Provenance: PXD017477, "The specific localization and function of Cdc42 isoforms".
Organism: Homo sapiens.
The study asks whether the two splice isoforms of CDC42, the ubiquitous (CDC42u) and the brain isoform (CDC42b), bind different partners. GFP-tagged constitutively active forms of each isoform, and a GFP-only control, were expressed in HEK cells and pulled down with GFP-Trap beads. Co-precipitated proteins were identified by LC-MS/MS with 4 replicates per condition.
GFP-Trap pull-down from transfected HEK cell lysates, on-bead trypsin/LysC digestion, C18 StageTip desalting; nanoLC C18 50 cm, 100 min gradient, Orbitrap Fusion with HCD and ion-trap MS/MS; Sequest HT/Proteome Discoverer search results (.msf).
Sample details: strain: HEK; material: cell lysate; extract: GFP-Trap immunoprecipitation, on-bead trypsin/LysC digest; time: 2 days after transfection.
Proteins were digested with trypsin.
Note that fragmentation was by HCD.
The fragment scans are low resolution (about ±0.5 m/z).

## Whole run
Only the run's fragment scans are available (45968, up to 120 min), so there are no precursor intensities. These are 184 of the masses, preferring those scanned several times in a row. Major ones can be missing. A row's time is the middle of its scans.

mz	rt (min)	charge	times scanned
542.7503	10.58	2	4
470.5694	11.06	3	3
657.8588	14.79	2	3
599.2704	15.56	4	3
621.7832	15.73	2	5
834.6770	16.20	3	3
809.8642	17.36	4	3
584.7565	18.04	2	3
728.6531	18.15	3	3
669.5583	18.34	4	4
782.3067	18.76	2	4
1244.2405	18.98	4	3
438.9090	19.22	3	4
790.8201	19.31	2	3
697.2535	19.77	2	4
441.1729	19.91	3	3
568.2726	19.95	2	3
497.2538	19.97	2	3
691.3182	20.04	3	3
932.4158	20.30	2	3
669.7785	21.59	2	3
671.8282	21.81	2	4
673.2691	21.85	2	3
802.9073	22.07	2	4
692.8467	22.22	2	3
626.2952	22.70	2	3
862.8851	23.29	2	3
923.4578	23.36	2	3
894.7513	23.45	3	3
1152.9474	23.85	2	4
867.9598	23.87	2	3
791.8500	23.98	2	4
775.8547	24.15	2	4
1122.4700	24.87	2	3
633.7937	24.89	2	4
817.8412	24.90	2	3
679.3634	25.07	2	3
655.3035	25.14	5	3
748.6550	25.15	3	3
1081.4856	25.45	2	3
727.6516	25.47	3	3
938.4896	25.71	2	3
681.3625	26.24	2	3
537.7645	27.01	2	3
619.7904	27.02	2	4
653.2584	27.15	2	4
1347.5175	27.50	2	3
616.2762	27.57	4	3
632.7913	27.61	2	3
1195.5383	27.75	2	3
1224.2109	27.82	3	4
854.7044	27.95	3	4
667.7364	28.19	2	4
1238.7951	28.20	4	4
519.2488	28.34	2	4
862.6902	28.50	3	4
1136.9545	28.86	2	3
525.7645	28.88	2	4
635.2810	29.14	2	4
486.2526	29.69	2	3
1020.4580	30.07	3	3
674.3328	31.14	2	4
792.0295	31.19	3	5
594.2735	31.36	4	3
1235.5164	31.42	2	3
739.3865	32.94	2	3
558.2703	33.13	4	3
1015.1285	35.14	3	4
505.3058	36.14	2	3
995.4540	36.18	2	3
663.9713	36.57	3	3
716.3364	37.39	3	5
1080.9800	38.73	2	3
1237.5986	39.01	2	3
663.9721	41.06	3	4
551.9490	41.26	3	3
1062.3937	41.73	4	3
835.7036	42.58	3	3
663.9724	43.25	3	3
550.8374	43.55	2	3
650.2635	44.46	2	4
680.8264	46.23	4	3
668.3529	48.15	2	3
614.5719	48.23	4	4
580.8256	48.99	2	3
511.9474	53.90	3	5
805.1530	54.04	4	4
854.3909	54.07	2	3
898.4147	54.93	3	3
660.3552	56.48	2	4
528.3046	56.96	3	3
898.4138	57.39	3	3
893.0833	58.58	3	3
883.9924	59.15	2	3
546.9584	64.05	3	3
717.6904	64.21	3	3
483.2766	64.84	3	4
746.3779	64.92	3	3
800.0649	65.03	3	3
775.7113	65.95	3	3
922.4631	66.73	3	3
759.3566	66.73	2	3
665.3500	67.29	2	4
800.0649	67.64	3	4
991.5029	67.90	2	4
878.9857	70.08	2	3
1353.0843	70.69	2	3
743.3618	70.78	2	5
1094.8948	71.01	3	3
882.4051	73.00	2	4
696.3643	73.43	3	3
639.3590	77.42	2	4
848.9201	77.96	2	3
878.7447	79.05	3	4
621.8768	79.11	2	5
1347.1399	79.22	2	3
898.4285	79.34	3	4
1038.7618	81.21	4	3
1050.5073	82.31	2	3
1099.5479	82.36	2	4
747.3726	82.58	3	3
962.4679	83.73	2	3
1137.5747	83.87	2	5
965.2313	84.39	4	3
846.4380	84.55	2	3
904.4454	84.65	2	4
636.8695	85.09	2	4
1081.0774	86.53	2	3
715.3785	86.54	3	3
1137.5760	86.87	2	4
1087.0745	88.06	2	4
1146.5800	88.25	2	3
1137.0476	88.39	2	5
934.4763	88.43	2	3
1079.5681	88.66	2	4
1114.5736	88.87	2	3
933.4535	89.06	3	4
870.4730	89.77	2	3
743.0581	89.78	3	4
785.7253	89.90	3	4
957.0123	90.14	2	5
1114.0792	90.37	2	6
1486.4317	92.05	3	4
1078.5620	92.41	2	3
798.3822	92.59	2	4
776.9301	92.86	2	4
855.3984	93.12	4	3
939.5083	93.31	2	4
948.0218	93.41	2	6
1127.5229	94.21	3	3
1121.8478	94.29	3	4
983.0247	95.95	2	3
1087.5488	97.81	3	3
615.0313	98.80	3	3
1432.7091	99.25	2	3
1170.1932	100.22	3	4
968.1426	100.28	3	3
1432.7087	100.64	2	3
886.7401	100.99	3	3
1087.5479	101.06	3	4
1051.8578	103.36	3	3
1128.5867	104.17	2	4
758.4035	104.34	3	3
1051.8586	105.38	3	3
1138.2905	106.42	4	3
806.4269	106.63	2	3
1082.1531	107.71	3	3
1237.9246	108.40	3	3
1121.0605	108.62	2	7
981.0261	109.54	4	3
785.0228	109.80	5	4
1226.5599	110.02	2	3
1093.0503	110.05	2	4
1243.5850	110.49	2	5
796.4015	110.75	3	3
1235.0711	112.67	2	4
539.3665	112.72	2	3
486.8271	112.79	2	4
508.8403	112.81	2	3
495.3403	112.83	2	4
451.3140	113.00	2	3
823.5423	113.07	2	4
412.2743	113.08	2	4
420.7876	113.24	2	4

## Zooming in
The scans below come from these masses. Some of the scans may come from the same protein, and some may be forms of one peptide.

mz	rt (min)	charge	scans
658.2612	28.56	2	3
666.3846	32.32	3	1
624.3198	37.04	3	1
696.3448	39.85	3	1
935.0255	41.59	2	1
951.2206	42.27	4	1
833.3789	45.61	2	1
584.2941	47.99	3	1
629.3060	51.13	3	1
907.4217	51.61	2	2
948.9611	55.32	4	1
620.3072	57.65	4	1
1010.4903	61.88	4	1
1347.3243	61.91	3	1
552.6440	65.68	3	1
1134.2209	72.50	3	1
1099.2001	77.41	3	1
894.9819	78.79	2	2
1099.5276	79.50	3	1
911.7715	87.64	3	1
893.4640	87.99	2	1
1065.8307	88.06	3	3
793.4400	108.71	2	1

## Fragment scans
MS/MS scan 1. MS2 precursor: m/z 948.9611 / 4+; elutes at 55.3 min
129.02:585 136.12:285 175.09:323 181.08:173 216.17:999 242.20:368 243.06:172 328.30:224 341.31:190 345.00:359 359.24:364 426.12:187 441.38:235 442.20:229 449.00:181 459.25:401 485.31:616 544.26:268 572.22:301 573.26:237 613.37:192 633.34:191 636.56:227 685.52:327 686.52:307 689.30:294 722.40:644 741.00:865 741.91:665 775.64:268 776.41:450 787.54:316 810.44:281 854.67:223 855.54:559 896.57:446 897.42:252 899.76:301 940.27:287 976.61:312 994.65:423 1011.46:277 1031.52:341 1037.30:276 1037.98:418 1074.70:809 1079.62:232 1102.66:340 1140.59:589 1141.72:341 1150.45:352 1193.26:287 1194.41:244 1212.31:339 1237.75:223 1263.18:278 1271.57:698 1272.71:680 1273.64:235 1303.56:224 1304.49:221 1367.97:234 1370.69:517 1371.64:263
Putative peptide: SQENILQGFSTSHKEGVNQPAAVVMEDSSPHEALR (99%)
Protein: Leucine zipper protein 1 (LUZP1, Q86V48)
Peaks accounted for: [(175.09, "y1"), (359.24, "y3"), (722.40, "y6"), (896.57, "y8"), (449.00, "y8 2+"), (1011.46, "y9"), (1140.59, "y10"), (1271.57, "y11"), (636.56, "y11 2+"), (1370.69, "y12"), (613.37, "y17 3+"), (1074.70, "y30 3+"), (1150.45, "y32 3+"), (1193.26, "y33 3+"), (216.17, "b2"), (459.25, "b4"), (572.22, "b5"), (685.52, "b6"), (775.64, "b22 3+"), (1212.31, "b23 2+"), (1102.66, "b31 3+"), (341.31, "y3-H2O"), (897.42, "y8 isotope"), (1141.72, "y10 isotope"), (1272.71, "y11 isotope"), (1371.64, "y12 isotope")]

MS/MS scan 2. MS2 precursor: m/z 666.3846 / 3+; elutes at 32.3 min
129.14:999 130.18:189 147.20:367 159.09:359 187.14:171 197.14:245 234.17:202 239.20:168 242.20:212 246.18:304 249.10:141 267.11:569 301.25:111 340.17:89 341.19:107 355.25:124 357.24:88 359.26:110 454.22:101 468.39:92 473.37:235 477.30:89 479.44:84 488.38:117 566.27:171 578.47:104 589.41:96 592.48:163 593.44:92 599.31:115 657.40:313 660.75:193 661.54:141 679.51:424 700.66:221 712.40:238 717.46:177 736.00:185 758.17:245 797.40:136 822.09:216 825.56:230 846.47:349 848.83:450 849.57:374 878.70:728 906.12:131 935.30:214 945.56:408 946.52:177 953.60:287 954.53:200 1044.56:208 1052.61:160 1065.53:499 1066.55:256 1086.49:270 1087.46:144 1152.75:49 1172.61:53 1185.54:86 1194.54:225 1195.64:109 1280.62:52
Putative peptide: KILQDGGLQVVEKQNLSK (99%)
Protein: D-3-phosphoglycerate dehydrogenase (PHGDH, O43175)
Peaks accounted for: [(147.20, "y1"), (234.17, "y2"), (589.41, "y5"), (717.46, "y6"), (359.26, "y6 2+"), (846.47, "y7"), (945.56, "y8"), (473.37, "y8 2+"), (1044.56, "y9"), (1172.61, "y10"), (700.66, "y13 2+"), (758.17, "y14 2+"), (822.09, "y15 2+"), (878.70, "y16 2+"), (935.30, "y17 2+"), (242.20, "b2"), (355.25, "b3"), (712.40, "b7"), (825.56, "b8"), (953.60, "b9"), (477.30, "b9 2+"), (1052.61, "b10"), (1280.62, "b12"), (129.14, "y1-H2O"), (468.39, "b9-H2O 2+"), (660.75, "p-H2O 3+"), (946.52, "y8 isotope"), (954.53, "b9 isotope")]

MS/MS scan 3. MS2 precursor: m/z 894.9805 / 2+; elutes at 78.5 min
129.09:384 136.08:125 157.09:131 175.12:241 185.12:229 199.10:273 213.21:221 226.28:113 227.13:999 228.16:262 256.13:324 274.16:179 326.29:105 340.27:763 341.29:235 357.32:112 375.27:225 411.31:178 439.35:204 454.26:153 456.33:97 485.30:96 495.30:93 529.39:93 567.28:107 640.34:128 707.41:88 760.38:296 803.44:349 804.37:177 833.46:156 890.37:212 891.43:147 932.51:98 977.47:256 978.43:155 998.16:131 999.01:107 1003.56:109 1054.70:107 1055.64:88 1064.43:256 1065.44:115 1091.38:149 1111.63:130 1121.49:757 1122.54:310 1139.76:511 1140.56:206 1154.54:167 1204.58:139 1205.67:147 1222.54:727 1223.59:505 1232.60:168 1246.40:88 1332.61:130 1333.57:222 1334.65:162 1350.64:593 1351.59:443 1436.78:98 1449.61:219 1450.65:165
Putative peptide: LLLVQTGSSSPCLDLSR (90%)
Protein: 4'-phosphopantetheine phosphatase (PANK4, Q9NVE7)
Peaks accounted for: [(175.12, "y1"), (375.27, "y3"), (803.44, "y7"), (890.37, "y8"), (977.47, "y9"), (1064.43, "y10"), (1121.49, "y11"), (1222.54, "y12"), (1350.64, "y13"), (1449.61, "y14"), (227.13, "b2"), (340.27, "b3"), (439.35, "b4"), (567.28, "b5"), (157.09, "y1-H2O"), (1204.58, "y12-H2O"), (1332.61, "y13-H2O"), (1333.57, "y13-NH3"), (707.41, "b7-H2O"), (199.10, "a2"), (411.31, "a4"), (640.34, "a6"), (804.37, "y7 isotope"), (891.43, "y8 isotope"), (978.43, "y9 isotope"), (1065.44, "y10 isotope"), (1122.54, "y11 isotope"), (1223.59, "y12 isotope"), (1334.65, "y13-NH3 isotope"), (1351.59, "y13 isotope"), (1450.65, "y14 isotope")]

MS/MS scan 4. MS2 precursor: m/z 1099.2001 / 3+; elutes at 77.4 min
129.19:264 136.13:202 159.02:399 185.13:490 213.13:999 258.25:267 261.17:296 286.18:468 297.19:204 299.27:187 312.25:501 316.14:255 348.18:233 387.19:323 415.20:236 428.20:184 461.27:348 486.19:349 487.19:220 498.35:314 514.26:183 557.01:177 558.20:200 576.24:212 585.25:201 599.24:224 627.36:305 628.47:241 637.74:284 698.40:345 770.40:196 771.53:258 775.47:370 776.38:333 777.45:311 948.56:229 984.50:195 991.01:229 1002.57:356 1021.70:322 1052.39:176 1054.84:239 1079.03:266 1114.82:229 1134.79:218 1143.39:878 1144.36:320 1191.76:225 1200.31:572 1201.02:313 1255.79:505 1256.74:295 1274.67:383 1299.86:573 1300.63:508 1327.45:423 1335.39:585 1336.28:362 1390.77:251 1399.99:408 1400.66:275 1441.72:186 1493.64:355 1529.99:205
Putative peptide: LVVWEAAQNGADEGTELASNTHNIAQDLSNK (99%)
Protein: Ubiquitin-associated protein 2 (UBAP2, Q5T6F2)
Peaks accounted for: [(261.17, "y2"), (348.18, "y3"), (461.27, "y4"), (576.24, "y5"), (775.47, "y7"), (1002.57, "y9"), (1441.72, "y13"), (1021.70, "y19 2+"), (1114.82, "y21 2+"), (1143.39, "y22 2+"), (1200.31, "y23 2+"), (1299.86, "y25 2+"), (1335.39, "y26 2+"), (1399.99, "y27 2+"), (213.13, "b2"), (312.25, "b3"), (498.35, "b4"), (627.36, "b5"), (698.40, "b6"), (771.53, "b15 2+"), (129.19, "y1-H2O"), (984.50, "y9-H2O"), (1390.77, "y27-H2O 2+"), (185.13, "a2"), (1079.03, "y20 2+ or b21 2+"), (159.02, "Imm-W")]

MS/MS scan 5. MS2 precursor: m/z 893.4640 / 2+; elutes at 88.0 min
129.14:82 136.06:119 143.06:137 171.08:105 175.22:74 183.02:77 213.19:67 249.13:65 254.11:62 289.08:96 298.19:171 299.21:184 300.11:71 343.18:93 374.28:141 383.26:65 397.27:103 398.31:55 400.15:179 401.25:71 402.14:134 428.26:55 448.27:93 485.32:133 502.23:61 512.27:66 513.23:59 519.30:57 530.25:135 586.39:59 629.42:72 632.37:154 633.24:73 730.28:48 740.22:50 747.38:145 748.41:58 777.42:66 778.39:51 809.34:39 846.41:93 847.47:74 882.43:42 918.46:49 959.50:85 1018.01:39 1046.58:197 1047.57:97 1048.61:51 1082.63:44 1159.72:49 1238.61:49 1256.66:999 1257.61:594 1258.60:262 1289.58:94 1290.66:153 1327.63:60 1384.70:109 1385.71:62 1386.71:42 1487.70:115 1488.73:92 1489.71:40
Putative peptide: GLQCGAPLSLVDLAGSER (90%)
Protein: Kinesin-like protein KIFC1 (KIFC1, Q9BW19)
Peaks accounted for: [(175.22, "y1"), (448.27, "y4"), (519.30, "y5"), (632.37, "y6"), (747.38, "y7"), (846.41, "y8"), (959.50, "y9"), (1046.58, "y10"), (1159.72, "y11"), (1256.66, "y12"), (1327.63, "y13"), (1384.70, "y14"), (1487.70, "y15"), (171.08, "b2"), (299.21, "b3"), (402.14, "b4"), (530.25, "b6"), (740.22, "b8"), (730.28, "y7-NH3"), (1238.61, "y12-H2O"), (512.27, "b6-H2O"), (809.34, "b9-H2O"), (143.06, "a2"), (374.28, "a4 or y3-NH3"), (633.24, "y6 isotope"), (748.41, "y7 isotope"), (1047.57, "y10 isotope"), (1257.61, "y12 isotope"), (1385.71, "y14 isotope"), (1488.73, "y15 isotope")]

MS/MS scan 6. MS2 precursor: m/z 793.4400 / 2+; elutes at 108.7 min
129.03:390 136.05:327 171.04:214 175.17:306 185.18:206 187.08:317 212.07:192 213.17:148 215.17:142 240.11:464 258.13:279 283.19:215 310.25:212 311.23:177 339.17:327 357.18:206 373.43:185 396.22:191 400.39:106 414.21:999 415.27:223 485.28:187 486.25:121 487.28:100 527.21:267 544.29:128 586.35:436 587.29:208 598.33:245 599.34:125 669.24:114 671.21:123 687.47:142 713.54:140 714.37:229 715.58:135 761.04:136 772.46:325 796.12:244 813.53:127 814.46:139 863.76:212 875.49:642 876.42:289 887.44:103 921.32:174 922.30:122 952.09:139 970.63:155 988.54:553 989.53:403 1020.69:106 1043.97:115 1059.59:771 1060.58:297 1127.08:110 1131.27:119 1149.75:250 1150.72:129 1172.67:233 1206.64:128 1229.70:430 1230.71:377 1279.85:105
Putative peptide: [+42.0106]-AGSVGLALCGQTLVVR (90%)
Protein: tRNA (guanine-N(7)-)-methyltransferase non-catalytic subunit WDR4 (WDR4, P57081)
Peaks accounted for: [(175.17, "y1"), (772.46, "y7"), (875.49, "y8"), (988.54, "y9"), (1059.59, "y10"), (1172.67, "y11"), (1229.70, "y12"), (171.04, "b2"), (258.13, "b3"), (357.18, "b4"), (414.21, "b5"), (527.21, "b6"), (598.33, "b7"), (814.46, "b9"), (240.11, "b3-H2O"), (339.17, "b4-H2O"), (396.22, "b5-H2O"), (415.27, "b5 isotope"), (599.34, "b7 isotope"), (876.42, "y8 isotope"), (989.53, "y9 isotope"), (1060.58, "y10 isotope"), (1230.71, "y12 isotope")]

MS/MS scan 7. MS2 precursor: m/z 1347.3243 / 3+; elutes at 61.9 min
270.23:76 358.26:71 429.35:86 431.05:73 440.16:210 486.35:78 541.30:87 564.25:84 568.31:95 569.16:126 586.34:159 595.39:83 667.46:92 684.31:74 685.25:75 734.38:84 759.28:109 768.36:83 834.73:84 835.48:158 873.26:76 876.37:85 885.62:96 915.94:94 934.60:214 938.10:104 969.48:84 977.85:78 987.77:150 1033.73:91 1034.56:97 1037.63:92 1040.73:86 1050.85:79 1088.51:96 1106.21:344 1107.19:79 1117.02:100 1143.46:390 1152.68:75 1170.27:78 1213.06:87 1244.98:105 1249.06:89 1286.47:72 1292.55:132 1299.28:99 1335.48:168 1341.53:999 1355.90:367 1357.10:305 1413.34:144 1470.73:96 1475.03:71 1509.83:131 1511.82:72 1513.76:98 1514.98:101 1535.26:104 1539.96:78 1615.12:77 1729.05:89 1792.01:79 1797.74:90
Putative peptide: QGTAVEVEAESLDPTVKPVDVGGDEPEEKVVTSENEAGK via the M+1 peak (90%)
Protein: Nuclear autoantigenic sperm protein (NASP, P49321)
Peaks accounted for: [(734.38, "y7"), (835.48, "y8"), (934.60, "y9"), (759.28, "y14 2+"), (938.10, "y18 2+"), (987.77, "y19 2+"), (1143.46, "y22 2+"), (1355.90, "y26 2+"), (1413.34, "y27 2+"), (1792.01, "y34 2+"), (358.26, "b4"), (586.34, "b6"), (685.25, "b7"), (885.62, "b9"), (270.23, "b3-NH3"), (440.16, "b5-NH3"), (568.31, "b6-H2O"), (667.46, "b7-H2O"), (1509.83, "b15-H2O"), (429.35, "a5"), (1033.73, "y10 or b20 2+")]

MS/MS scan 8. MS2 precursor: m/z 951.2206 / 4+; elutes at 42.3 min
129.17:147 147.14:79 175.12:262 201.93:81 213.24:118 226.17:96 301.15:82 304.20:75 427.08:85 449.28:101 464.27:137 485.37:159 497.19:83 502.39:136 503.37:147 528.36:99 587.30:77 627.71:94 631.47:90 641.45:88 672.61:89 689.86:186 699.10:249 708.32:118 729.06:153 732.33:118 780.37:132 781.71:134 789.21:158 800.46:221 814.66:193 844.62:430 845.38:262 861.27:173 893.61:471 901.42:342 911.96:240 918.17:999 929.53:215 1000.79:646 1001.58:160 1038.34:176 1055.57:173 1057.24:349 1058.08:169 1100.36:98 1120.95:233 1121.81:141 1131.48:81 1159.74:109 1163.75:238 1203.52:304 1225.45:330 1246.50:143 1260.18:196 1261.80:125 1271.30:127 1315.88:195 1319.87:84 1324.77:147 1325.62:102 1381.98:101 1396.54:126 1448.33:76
Putative peptide: KTATQTGHTLLEDYQIVDNSQRENQEGAANVNVR via the M+2 peak (85%); else another sequence or form (15%)
Protein: Spartin (SPART, Q8N0X7)
Peaks accounted for: [(175.12, "y1"), (800.46, "y8"), (929.53, "y9"), (729.06, "y13 2+"), (893.61, "y16 2+"), (1000.79, "y18 2+"), (1057.24, "y19 2+"), (1120.95, "y20 2+"), (1260.18, "y22 2+"), (1324.77, "y23 2+"), (1038.34, "y27 3+"), (301.15, "b3"), (631.47, "b6"), (641.45, "b12 2+"), (1396.54, "b13"), (699.10, "b13 2+"), (780.37, "b14 2+"), (844.62, "b15 2+"), (901.42, "b16 2+"), (1163.75, "b21-H2O 2+"), (672.61, "b18 3+ or y6")]

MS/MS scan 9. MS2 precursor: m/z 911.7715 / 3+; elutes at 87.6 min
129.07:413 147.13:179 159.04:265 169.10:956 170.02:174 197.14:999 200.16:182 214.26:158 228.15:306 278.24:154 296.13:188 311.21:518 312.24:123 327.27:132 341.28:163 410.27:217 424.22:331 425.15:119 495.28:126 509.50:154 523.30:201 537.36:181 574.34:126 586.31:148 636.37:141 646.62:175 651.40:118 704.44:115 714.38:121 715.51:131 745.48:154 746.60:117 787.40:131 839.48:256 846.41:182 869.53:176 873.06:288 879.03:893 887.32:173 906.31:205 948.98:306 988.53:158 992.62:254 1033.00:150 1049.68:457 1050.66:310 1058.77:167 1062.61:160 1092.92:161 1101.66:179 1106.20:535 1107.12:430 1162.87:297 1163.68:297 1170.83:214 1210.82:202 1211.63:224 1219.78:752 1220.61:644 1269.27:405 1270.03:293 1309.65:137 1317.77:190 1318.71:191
Putative peptide: unidentified

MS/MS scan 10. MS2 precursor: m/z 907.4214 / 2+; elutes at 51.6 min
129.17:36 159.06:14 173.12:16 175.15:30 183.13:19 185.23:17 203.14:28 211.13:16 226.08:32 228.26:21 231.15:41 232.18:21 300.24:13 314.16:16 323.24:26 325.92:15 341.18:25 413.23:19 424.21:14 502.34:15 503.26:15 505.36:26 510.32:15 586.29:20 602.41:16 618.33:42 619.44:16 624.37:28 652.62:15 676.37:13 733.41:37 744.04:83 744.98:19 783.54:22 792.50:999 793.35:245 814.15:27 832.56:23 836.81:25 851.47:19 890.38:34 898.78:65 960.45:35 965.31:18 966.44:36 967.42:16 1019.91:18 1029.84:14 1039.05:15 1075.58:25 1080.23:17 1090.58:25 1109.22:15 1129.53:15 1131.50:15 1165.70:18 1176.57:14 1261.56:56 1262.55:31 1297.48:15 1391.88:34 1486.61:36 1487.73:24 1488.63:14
Putative peptide: TEPPQGEDQVDICNLR (90%)
Protein: SH3 and PX domain-containing protein 2B (SH3PXD2B, A1X283)
Peaks accounted for: [(175.15, "y1"), (505.36, "y4"), (618.33, "y5"), (733.41, "y6"), (832.56, "y7"), (960.45, "y8"), (1075.58, "y9"), (1261.56, "y11"), (1486.61, "y13"), (744.04, "y13 2+"), (792.50, "y14 2+"), (231.15, "b2"), (783.54, "y14-H2O 2+"), (203.14, "a2"), (619.44, "y5 isotope"), (1262.55, "y11 isotope"), (1487.73, "y13 isotope")]

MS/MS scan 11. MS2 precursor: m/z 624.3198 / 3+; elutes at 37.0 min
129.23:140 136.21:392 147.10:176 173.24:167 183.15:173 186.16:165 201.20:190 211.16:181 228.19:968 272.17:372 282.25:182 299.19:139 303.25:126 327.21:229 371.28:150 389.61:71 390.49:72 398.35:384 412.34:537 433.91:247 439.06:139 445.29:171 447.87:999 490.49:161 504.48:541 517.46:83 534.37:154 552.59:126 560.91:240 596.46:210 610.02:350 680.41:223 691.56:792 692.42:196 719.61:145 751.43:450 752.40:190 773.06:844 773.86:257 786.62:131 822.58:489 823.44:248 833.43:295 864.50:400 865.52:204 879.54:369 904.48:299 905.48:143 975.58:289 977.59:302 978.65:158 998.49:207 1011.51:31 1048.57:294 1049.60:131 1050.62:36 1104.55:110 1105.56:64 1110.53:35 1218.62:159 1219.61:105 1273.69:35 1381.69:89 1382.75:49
Putative peptide: INVYYNEAAGNKYVPR (99%)
Protein: Tubulin beta-2A chain (TUBB2A, Q13885)
Peaks accounted for: [(272.17, "y2"), (371.28, "y3"), (186.16, "y3 2+"), (534.37, "y4"), (833.43, "y7"), (904.48, "y8"), (975.58, "y9"), (1104.55, "y10"), (1218.62, "y11"), (610.02, "y11 2+"), (1381.69, "y12"), (691.56, "y12 2+"), (773.06, "y13 2+"), (822.58, "y14 2+"), (879.54, "y15 2+"), (228.19, "b2"), (327.21, "b3"), (211.16, "b2-NH3"), (596.46, "b11-H2O 2+"), (299.19, "a3"), (136.21, "Imm-Y"), (905.48, "y8 isotope"), (1105.56, "y10 isotope"), (1219.61, "y11 isotope"), (1382.75, "y12 isotope")]

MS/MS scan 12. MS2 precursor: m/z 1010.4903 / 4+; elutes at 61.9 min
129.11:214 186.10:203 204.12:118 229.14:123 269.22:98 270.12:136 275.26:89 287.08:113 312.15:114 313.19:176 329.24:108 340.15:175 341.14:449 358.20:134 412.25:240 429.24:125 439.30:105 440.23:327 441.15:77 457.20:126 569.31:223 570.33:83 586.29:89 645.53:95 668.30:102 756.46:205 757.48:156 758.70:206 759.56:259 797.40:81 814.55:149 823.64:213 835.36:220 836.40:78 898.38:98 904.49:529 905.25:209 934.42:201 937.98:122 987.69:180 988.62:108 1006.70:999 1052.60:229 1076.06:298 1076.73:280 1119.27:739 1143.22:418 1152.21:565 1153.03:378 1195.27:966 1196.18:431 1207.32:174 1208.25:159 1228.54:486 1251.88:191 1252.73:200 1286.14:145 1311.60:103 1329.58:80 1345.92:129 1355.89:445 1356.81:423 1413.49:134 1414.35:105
Putative peptide: QGTAVEVEAESLDPTVKPVDVGGDEPEEKVVTSENEAGK (99%)
Protein: Nuclear autoantigenic sperm protein (NASP, P49321)
Peaks accounted for: [(204.12, "y2"), (275.26, "y3"), (835.36, "y8"), (934.42, "y9"), (823.64, "y15 2+"), (937.98, "y18 2+"), (987.69, "y19 2+"), (1143.22, "y22 2+"), (1207.32, "y23 2+"), (1355.89, "y26 2+"), (904.49, "y26 3+"), (1413.49, "y27 2+"), (1076.06, "y31 3+"), (1119.27, "y32 3+"), (1152.21, "y33 3+"), (1195.27, "y34 3+"), (1251.88, "y36 3+"), (186.10, "b2"), (287.08, "b3"), (358.20, "b4"), (457.20, "b5"), (586.29, "b6"), (1329.58, "b13"), (129.11, "y1-H2O"), (269.22, "b3-H2O"), (270.12, "b3-NH3"), (340.15, "b4-H2O"), (341.14, "b4-NH3"), (439.30, "b5-H2O"), (440.23, "b5-NH3"), (569.31, "b6-NH3"), (668.30, "b7-NH3"), (797.40, "b8-NH3"), (1311.60, "b13-H2O"), (429.24, "a5"), (441.15, "b5-NH3 isotope"), (570.33, "b6-NH3 isotope"), (836.40, "y8 isotope")]

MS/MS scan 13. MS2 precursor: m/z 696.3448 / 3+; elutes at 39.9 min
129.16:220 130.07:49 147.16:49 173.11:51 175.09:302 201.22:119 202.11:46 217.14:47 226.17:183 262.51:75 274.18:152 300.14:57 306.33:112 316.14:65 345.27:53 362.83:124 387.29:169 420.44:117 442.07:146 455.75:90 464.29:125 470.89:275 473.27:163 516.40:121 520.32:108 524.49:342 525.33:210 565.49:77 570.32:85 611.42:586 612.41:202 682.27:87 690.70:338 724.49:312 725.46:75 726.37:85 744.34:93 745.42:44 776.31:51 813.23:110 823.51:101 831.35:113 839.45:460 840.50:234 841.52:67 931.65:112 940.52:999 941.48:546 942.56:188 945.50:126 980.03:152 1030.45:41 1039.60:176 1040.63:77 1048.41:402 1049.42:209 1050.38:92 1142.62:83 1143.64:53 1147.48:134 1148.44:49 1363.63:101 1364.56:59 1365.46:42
Putative peptide: KPTDGASSSNCVTDISHLVR (90%)
Protein: Nuclear autoantigenic sperm protein (NASP, P49321)
Peaks accounted for: [(175.09, "y1"), (274.18, "y2"), (387.29, "y3"), (611.42, "y5"), (306.33, "y5 2+"), (724.49, "y6"), (362.83, "y6 2+"), (839.45, "y7"), (420.44, "y7 2+"), (940.52, "y8"), (470.89, "y8 2+"), (1039.60, "y9"), (520.32, "y9 2+"), (1142.62, "y10"), (823.51, "y16 2+"), (931.65, "y18 2+"), (980.03, "y19 2+"), (226.17, "b2"), (570.32, "b6"), (744.34, "b8"), (831.35, "b9"), (945.50, "b10"), (473.27, "b10 2+"), (1048.41, "b11"), (1147.48, "b12"), (1363.63, "b14"), (682.27, "b14 2+"), (726.37, "b8-H2O"), (464.29, "b10-H2O 2+"), (1030.45, "b11-H2O"), (565.49, "b12-H2O 2+"), (524.49, "y4 or b11 2+"), (690.70, "p-H2O 3+"), (612.41, "y5 isotope"), (725.46, "y6 isotope"), (745.42, "b8 isotope"), (840.50, "y7 isotope"), (941.48, "y8 isotope"), (1040.63, "y9 isotope"), (1049.42, "b11 isotope"), (1143.64, "y10 isotope"), (1148.44, "b12 isotope"), (1364.56, "b14 isotope")]

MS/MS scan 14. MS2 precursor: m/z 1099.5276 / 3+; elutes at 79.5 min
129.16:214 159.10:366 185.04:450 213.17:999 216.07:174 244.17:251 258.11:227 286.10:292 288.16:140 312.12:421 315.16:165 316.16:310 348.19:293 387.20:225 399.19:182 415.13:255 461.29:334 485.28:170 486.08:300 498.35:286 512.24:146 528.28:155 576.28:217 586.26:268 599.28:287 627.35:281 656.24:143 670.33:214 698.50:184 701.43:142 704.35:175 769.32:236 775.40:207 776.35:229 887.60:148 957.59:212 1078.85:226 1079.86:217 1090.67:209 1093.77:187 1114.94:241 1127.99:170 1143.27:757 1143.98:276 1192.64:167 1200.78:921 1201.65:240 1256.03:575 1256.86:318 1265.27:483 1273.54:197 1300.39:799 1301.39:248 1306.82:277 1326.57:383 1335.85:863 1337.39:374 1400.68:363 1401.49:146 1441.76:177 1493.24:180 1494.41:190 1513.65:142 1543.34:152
Putative peptide: LVVWEAAQN[Deamidated]GADEGTELASNTHNIAQDLSNK (35%); else LVVWEAAQNGADEGTELASN[Deamidated]THNIAQDLSNK (25%); else LVVWEAAQNGADEGTELASNTHN[Deamidated]IAQDLSNK (25%); else another sequence or form (15%)
Protein: Ubiquitin-associated protein 2 (UBAP2, Q5T6F2)
Peaks accounted for, assuming the first: [(348.19, "y3"), (461.29, "y4"), (576.28, "y5"), (704.35, "y6"), (775.40, "y7"), (1114.94, "y21 2+"), (1143.27, "y22 2+"), (1200.78, "y23 2+"), (1300.39, "y25 2+"), (1335.85, "y26 2+"), (1493.24, "y28 2+"), (213.17, "b2"), (312.12, "b3"), (498.35, "b4"), (627.35, "b5"), (698.50, "b6"), (769.32, "b7"), (129.16, "y1-H2O"), (244.17, "y2-NH3"), (1326.57, "y26-H2O 2+"), (185.04, "a2"), (1441.76, "y13 or b14"), (1093.77, "p-H2O 3+"), (159.10, "Imm-W")]

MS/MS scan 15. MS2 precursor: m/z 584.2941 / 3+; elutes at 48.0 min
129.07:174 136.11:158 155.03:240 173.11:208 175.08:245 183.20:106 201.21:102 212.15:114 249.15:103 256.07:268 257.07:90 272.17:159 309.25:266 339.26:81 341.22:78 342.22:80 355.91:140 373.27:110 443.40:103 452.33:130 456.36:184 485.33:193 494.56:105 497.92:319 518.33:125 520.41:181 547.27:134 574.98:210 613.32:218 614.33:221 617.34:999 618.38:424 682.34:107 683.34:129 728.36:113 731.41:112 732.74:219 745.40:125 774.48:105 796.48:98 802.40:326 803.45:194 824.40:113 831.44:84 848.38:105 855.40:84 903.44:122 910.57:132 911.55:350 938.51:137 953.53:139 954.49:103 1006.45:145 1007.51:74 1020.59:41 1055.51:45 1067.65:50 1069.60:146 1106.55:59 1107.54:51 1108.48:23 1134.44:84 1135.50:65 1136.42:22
Putative peptide: SGFRVPSATCQPFTPR (90%)
Protein: Zinc finger protein 503 (ZNF503, Q96F45)
Peaks accounted for: [(175.08, "y1"), (272.17, "y2"), (373.27, "y3"), (520.41, "y4"), (617.34, "y5"), (309.25, "y5 2+"), (745.40, "y6"), (848.38, "y7"), (1020.59, "y9"), (1107.54, "y10"), (547.27, "b5"), (731.41, "b7"), (802.40, "b8"), (903.44, "b9"), (452.33, "b9 2+"), (1006.45, "b10"), (1134.44, "b11"), (728.36, "y6-NH3"), (443.40, "b9-H2O 2+"), (1106.55, "a11"), (618.38, "y5 isotope"), (803.45, "b8 isotope"), (1007.51, "b10 isotope"), (1108.48, "y10 isotope"), (1135.50, "b11 isotope")]

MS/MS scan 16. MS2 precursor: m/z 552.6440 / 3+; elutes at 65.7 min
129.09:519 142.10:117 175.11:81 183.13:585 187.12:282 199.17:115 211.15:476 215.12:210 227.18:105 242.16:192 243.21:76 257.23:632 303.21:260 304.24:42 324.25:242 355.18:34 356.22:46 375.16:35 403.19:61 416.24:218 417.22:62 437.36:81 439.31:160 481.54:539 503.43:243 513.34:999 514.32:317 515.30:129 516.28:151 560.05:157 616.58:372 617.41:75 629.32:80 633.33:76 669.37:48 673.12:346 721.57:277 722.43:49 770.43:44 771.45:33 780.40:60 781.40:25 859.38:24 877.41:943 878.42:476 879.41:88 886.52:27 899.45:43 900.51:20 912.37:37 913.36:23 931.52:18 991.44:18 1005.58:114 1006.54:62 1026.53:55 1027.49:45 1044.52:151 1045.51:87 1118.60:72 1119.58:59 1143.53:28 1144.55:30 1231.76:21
Putative peptide: GCLELIKETGVPIAGR (90%)
Protein: C-1-tetrahydrofolate synthase, cytoplasmic (MTHFD1, P11586)
Peaks accounted for: [(175.11, "y1"), (303.21, "y3"), (416.24, "y4"), (513.34, "y5"), (257.23, "y5 2+"), (669.37, "y7"), (770.43, "y8"), (899.45, "y9"), (403.19, "b4"), (516.28, "b5"), (629.32, "b6"), (886.52, "b8"), (1044.52, "b10"), (1143.53, "b11"), (215.12, "y2-NH3"), (1026.53, "b10-H2O"), (417.22, "y4 isotope"), (900.51, "y9 isotope"), (1045.51, "b10 isotope")]

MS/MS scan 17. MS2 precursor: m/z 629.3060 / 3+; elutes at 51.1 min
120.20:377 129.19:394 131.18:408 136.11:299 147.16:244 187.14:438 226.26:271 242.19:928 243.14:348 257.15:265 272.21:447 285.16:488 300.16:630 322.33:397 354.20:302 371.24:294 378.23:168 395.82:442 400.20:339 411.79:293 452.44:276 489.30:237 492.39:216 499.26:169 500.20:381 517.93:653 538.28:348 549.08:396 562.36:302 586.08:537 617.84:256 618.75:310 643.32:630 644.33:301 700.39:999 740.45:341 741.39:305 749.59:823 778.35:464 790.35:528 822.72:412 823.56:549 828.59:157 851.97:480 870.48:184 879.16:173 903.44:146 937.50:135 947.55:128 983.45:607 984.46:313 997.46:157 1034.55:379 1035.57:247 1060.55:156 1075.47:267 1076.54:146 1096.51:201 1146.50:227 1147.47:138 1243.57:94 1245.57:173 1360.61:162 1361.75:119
Putative peptide: LQFHDVAGDIFHQQCK (90%)
Protein: Glucose-6-phosphate 1-dehydrogenase (G6PD, P11413)
Peaks accounted for: [(147.16, "y1"), (378.23, "y3"), (643.32, "y5"), (322.33, "y5 2+"), (790.35, "y6"), (395.82, "y6 2+"), (903.44, "y7"), (452.44, "y7 2+"), (1075.47, "y9"), (538.28, "y9 2+"), (1146.50, "y10"), (1245.57, "y11"), (1360.61, "y12"), (749.59, "y13 2+"), (500.20, "y13 3+"), (822.72, "y14 2+"), (242.19, "b2"), (740.45, "b6"), (983.45, "b9"), (492.39, "b9 2+"), (1096.51, "b10"), (1243.57, "b11"), (870.48, "b15 2+"), (129.19, "y1-H2O"), (489.30, "y4-NH3"), (549.08, "b10 2+ or y14 3+"), (120.20, "Imm-F"), (644.33, "y5 isotope"), (984.46, "b9 isotope"), (1076.54, "y9 isotope"), (1147.47, "y10 isotope"), (1361.75, "y12 isotope")]

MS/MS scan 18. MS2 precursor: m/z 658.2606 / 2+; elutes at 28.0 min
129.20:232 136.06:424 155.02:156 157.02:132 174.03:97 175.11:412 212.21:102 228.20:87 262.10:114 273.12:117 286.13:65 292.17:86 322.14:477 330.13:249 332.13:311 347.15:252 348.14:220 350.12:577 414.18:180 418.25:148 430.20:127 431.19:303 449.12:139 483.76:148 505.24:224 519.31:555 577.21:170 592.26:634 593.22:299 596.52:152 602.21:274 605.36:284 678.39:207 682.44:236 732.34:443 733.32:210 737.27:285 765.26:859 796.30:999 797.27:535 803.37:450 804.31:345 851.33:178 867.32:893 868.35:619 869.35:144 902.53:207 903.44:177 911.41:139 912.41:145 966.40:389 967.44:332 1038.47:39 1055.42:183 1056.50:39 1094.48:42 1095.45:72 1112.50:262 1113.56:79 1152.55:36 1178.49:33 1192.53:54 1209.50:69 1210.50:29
Putative peptide: unknown

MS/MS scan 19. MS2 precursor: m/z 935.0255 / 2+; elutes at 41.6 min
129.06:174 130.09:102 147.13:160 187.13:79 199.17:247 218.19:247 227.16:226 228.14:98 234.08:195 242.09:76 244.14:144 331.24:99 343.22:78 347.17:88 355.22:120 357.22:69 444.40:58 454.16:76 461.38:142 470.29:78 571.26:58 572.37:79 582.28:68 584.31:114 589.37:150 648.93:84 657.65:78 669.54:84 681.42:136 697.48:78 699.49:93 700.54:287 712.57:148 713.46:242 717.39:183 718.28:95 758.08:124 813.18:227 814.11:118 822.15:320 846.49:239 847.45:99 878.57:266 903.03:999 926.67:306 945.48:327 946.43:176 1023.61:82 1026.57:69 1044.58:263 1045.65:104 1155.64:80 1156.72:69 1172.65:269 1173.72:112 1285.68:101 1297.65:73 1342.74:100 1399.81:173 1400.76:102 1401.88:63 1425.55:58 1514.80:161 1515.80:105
Against scan 2, the neutral mass is about 128.10 Da lighter. Shared peaks include that scan's y7, y8, y9, y10, y13 2+, y14 2+, y15 2+ and y16 2+. Moved by the same mass: that scan's b3 to 227.16 (b2 here), b7 to 584.31 (b6 here), b8 to 697.48 (b7 here).
Putative peptide: ILQDGGLQVVEKQNLSK (99%)
Protein: D-3-phosphoglycerate dehydrogenase (PHGDH, O43175)
Peaks accounted for: [(147.13, "y1"), (234.08, "y2"), (347.17, "y3"), (461.38, "y4"), (589.37, "y5"), (717.39, "y6"), (846.49, "y7"), (945.48, "y8"), (1044.58, "y9"), (1172.65, "y10"), (1285.68, "y11"), (1342.74, "y12"), (1399.81, "y13"), (700.54, "y13 2+"), (1514.80, "y14"), (758.08, "y14 2+"), (822.15, "y15 2+"), (878.57, "y16 2+"), (227.16, "b2"), (355.22, "b3"), (470.29, "b4"), (584.31, "b6"), (697.48, "b7"), (1023.61, "b10"), (129.06, "y1-H2O"), (571.26, "y5-H2O"), (572.37, "y5-NH3"), (699.49, "y6-H2O"), (1026.57, "y9-H2O"), (1155.64, "y10-NH3"), (199.17, "a2"), (718.28, "y6 isotope"), (847.45, "y7 isotope"), (946.43, "y8 isotope"), (1045.65, "y9 isotope"), (1156.72, "y10-NH3 isotope"), (1173.72, "y10 isotope"), (1400.76, "y13 isotope"), (1515.80, "y14 isotope")]

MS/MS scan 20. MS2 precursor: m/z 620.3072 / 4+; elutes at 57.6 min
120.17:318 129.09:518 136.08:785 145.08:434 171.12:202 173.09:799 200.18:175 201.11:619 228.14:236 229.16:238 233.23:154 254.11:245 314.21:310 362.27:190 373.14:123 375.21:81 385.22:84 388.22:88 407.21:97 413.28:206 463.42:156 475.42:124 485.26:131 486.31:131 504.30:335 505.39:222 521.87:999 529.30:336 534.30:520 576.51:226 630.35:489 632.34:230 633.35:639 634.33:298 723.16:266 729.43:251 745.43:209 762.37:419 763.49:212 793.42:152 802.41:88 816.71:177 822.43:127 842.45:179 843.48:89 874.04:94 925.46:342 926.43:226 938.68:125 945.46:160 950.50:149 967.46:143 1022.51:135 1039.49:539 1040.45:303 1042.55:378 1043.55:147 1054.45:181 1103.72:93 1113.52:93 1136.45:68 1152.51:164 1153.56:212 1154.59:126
Putative peptide: ATVECVKDQFGFINYEVGDSKK via the M+1 peak (90%)
Protein: Cold shock domain-containing protein E1 (CSDE1, O75534)
Peaks accounted for: [(362.27, "y3"), (534.30, "y5"), (633.35, "y6"), (762.37, "y7"), (925.46, "y8"), (463.42, "y8 2+"), (1039.49, "y9"), (1152.51, "y10"), (816.71, "y14 2+"), (874.04, "y15 2+"), (1103.72, "y19 2+"), (1153.56, "y20 2+"), (173.09, "b2"), (201.11, "b4 2+"), (504.30, "b5"), (129.09, "y1-H2O"), (1022.51, "y9-NH3"), (254.11, "b3-H2O"), (145.08, "a2"), (120.17, "Imm-F"), (136.08, "Imm-Y"), (634.33, "y6 isotope"), (763.49, "y7 isotope"), (926.43, "y8 isotope"), (1040.45, "y9 isotope")]

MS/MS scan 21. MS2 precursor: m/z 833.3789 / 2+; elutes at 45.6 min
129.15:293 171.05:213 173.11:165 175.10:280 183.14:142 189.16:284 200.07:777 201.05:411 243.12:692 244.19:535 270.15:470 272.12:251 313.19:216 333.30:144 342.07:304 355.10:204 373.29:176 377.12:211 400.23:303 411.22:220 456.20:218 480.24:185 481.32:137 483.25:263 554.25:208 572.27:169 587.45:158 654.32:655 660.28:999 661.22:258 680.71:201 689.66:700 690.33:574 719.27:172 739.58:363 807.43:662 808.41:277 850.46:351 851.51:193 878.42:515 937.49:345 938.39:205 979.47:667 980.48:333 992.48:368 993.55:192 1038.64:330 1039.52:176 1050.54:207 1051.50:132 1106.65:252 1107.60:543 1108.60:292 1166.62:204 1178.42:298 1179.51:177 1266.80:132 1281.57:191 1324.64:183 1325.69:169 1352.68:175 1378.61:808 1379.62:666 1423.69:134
Putative peptide: TSVPCAGATAFPADSDR (90%)
Protein: Cysteine protease ATG4B (ATG4B, Q9Y4P1)
Peaks accounted for: [(175.10, "y1"), (377.12, "y3"), (660.28, "y6"), (807.43, "y7"), (878.42, "y8"), (979.47, "y9"), (1050.54, "y10"), (1107.60, "y11"), (554.25, "y11 2+"), (1178.42, "y12"), (1281.57, "y13"), (1378.61, "y14"), (739.58, "y15 2+"), (189.16, "b2"), (272.12, "y2-H2O"), (171.05, "b2-H2O"), (270.15, "b3-H2O"), (661.22, "y6 isotope"), (808.41, "y7 isotope"), (980.48, "y9 isotope"), (1051.50, "y10 isotope"), (1108.60, "y11 isotope"), (1179.51, "y12 isotope"), (1379.62, "y14 isotope")]

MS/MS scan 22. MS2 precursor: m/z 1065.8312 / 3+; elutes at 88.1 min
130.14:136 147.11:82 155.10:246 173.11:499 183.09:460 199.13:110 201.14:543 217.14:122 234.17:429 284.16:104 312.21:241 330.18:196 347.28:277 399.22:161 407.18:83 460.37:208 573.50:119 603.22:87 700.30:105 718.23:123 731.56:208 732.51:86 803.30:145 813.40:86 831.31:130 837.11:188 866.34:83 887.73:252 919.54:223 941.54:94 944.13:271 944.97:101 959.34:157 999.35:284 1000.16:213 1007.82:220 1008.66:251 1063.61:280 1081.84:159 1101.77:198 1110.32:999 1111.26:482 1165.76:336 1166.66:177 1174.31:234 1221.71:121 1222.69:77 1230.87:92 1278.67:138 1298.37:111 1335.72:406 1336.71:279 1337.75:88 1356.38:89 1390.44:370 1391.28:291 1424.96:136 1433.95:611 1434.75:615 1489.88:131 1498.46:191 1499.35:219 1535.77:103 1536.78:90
Putative peptide: ESE[-18.0106]SCDCLQGFQLTHSLGGGTGSGMGTLLISK (15%); else E[-18.0106]SESCDCLQGFQLTHSLGGGTGSGMGTLLISK (10%); else ES[-18.0106]ESCDCLQGFQLTHSLGGGTGSGMGTLLISK (5%); else another sequence or form (70%)
Protein: Tubulin beta-2A chain (TUBB2A, Q13885) (or a close relative), if the peptide is right
Peaks accounted for, assuming the first: [(147.11, "y1"), (234.17, "y2"), (347.28, "y3"), (460.37, "y4"), (573.50, "y5"), (731.56, "y7"), (919.54, "y9"), (1063.61, "y11"), (1221.71, "y13"), (1278.67, "y14"), (1335.72, "y15"), (1535.77, "y17"), (837.11, "y18 2+"), (887.73, "y19 2+"), (944.13, "y20 2+"), (1081.84, "y22 2+"), (1110.32, "y23 2+"), (1174.31, "y24 2+"), (1230.87, "y25 2+"), (1434.75, "y29 2+"), (217.14, "b2"), (130.14, "y1-NH3"), (330.18, "y3-NH3"), (199.13, "b2-H2O"), (718.23, "b7-H2O"), (831.31, "b8-H2O"), (959.34, "b9-H2O or b18 2+"), (732.51, "y7 isotope"), (1222.69, "y13 isotope"), (1336.71, "y15 isotope"), (1536.78, "y17 isotope")]

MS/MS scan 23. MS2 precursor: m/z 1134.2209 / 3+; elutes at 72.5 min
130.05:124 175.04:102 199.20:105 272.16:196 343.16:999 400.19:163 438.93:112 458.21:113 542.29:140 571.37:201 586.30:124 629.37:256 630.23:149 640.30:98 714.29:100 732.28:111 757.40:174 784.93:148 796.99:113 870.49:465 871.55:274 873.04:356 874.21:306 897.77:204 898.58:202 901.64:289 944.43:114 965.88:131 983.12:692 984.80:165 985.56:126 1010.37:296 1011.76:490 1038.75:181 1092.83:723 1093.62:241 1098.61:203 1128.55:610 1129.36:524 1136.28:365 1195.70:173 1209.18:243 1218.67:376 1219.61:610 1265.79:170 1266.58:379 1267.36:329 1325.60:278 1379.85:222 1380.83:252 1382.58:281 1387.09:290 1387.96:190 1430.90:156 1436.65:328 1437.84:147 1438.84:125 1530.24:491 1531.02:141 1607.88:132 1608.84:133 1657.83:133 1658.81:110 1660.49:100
Putative peptide: RNEAASPGSGGGGGGLGPGAHGYGPSPIDLWLDAPR (99%)
Protein: Homeobox protein Hox-A10 (HOXA10, P31260)
Peaks accounted for: [(175.04, "y1"), (272.16, "y2"), (343.16, "y3"), (458.21, "y4"), (571.37, "y5"), (757.40, "y6"), (870.49, "y7"), (1098.61, "y9"), (1195.70, "y10"), (1379.85, "y12"), (1436.65, "y13"), (1010.37, "y19 2+"), (1038.75, "y20 2+"), (1209.18, "y25 2+"), (1387.09, "y30 2+"), (400.19, "b3"), (542.29, "b5"), (629.37, "b6"), (1325.60, "b16"), (1382.58, "b17"), (1607.88, "b20"), (873.04, "b21 2+"), (901.64, "b22 2+"), (983.12, "b23 2+"), (1011.76, "b24 2+"), (944.43, "b31 3+"), (1266.58, "y27 2+ or b29 2+"), (1128.55, "p-H2O 3+"), (871.55, "y7 isotope"), (1437.84, "y13 isotope"), (1608.84, "b20 isotope")]

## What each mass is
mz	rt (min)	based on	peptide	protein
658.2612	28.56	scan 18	no label	-
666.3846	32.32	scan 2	KILQDGGLQVVEKQNLSK	PHGDH
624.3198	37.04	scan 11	INVYYNEAAGNKYVPR	TUBB2A
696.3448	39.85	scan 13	KPTDGASSSNCVTDISHLVR	NASP
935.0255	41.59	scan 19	ILQDGGLQVVEKQNLSK	PHGDH
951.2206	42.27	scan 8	KTATQTGHTLLEDYQIVDNSQRENQEGAANVNVR via the M+2 peak	SPART
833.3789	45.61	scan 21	TSVPCAGATAFPADSDR	ATG4B
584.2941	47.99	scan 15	SGFRVPSATCQPFTPR	ZNF503
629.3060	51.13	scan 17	LQFHDVAGDIFHQQCK	G6PD
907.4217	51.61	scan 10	TEPPQGEDQVDICNLR	SH3PXD2B
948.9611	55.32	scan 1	SQENILQGFSTSHKEGVNQPAAVVMEDSSPHEALR	LUZP1
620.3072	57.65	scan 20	ATVECVKDQFGFINYEVGDSKK via the M+1 peak	CSDE1
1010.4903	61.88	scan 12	QGTAVEVEAESLDPTVKPVDVGGDEPEEKVVTSENEAGK	NASP
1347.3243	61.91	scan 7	QGTAVEVEAESLDPTVKPVDVGGDEPEEKVVTSENEAGK via the M+1 peak	NASP
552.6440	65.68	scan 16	GCLELIKETGVPIAGR	MTHFD1
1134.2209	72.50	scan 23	RNEAASPGSGGGGGGLGPGAHGYGPSPIDLWLDAPR	HOXA10
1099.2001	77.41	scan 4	LVVWEAAQNGADEGTELASNTHNIAQDLSNK	UBAP2
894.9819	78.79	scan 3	LLLVQTGSSSPCLDLSR	PANK4
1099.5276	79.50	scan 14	LVVWEAAQN[Deamidated]GADEGTELASNTHNIAQDLSNK (site uncertain)	UBAP2
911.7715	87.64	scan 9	no label	-
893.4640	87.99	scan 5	GLQCGAPLSLVDLAGSER	KIFC1
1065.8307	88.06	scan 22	ESE[-18.0106]SCDCLQGFQLTHSLGGGTGSGMGTLLISK (only a guess)	TUBB2A (or a close relative), if the peptide is right
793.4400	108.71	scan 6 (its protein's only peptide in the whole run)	[+42.0106]-AGSVGLALCGQTLVVR	WDR4 (rests on one peptide)

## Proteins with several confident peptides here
- Scans 2 and 19: 2 peptides of D-3-phosphoglycerate dehydrogenase (PHGDH, O43175). These scans cover residues 21-38 of its 533 residues.
- Scans 7, 12 and 13: 2 peptides of Nuclear autoantigenic sperm protein (NASP, P49321). These scans cover residues 289-327 and 698-717 of its 788 residues.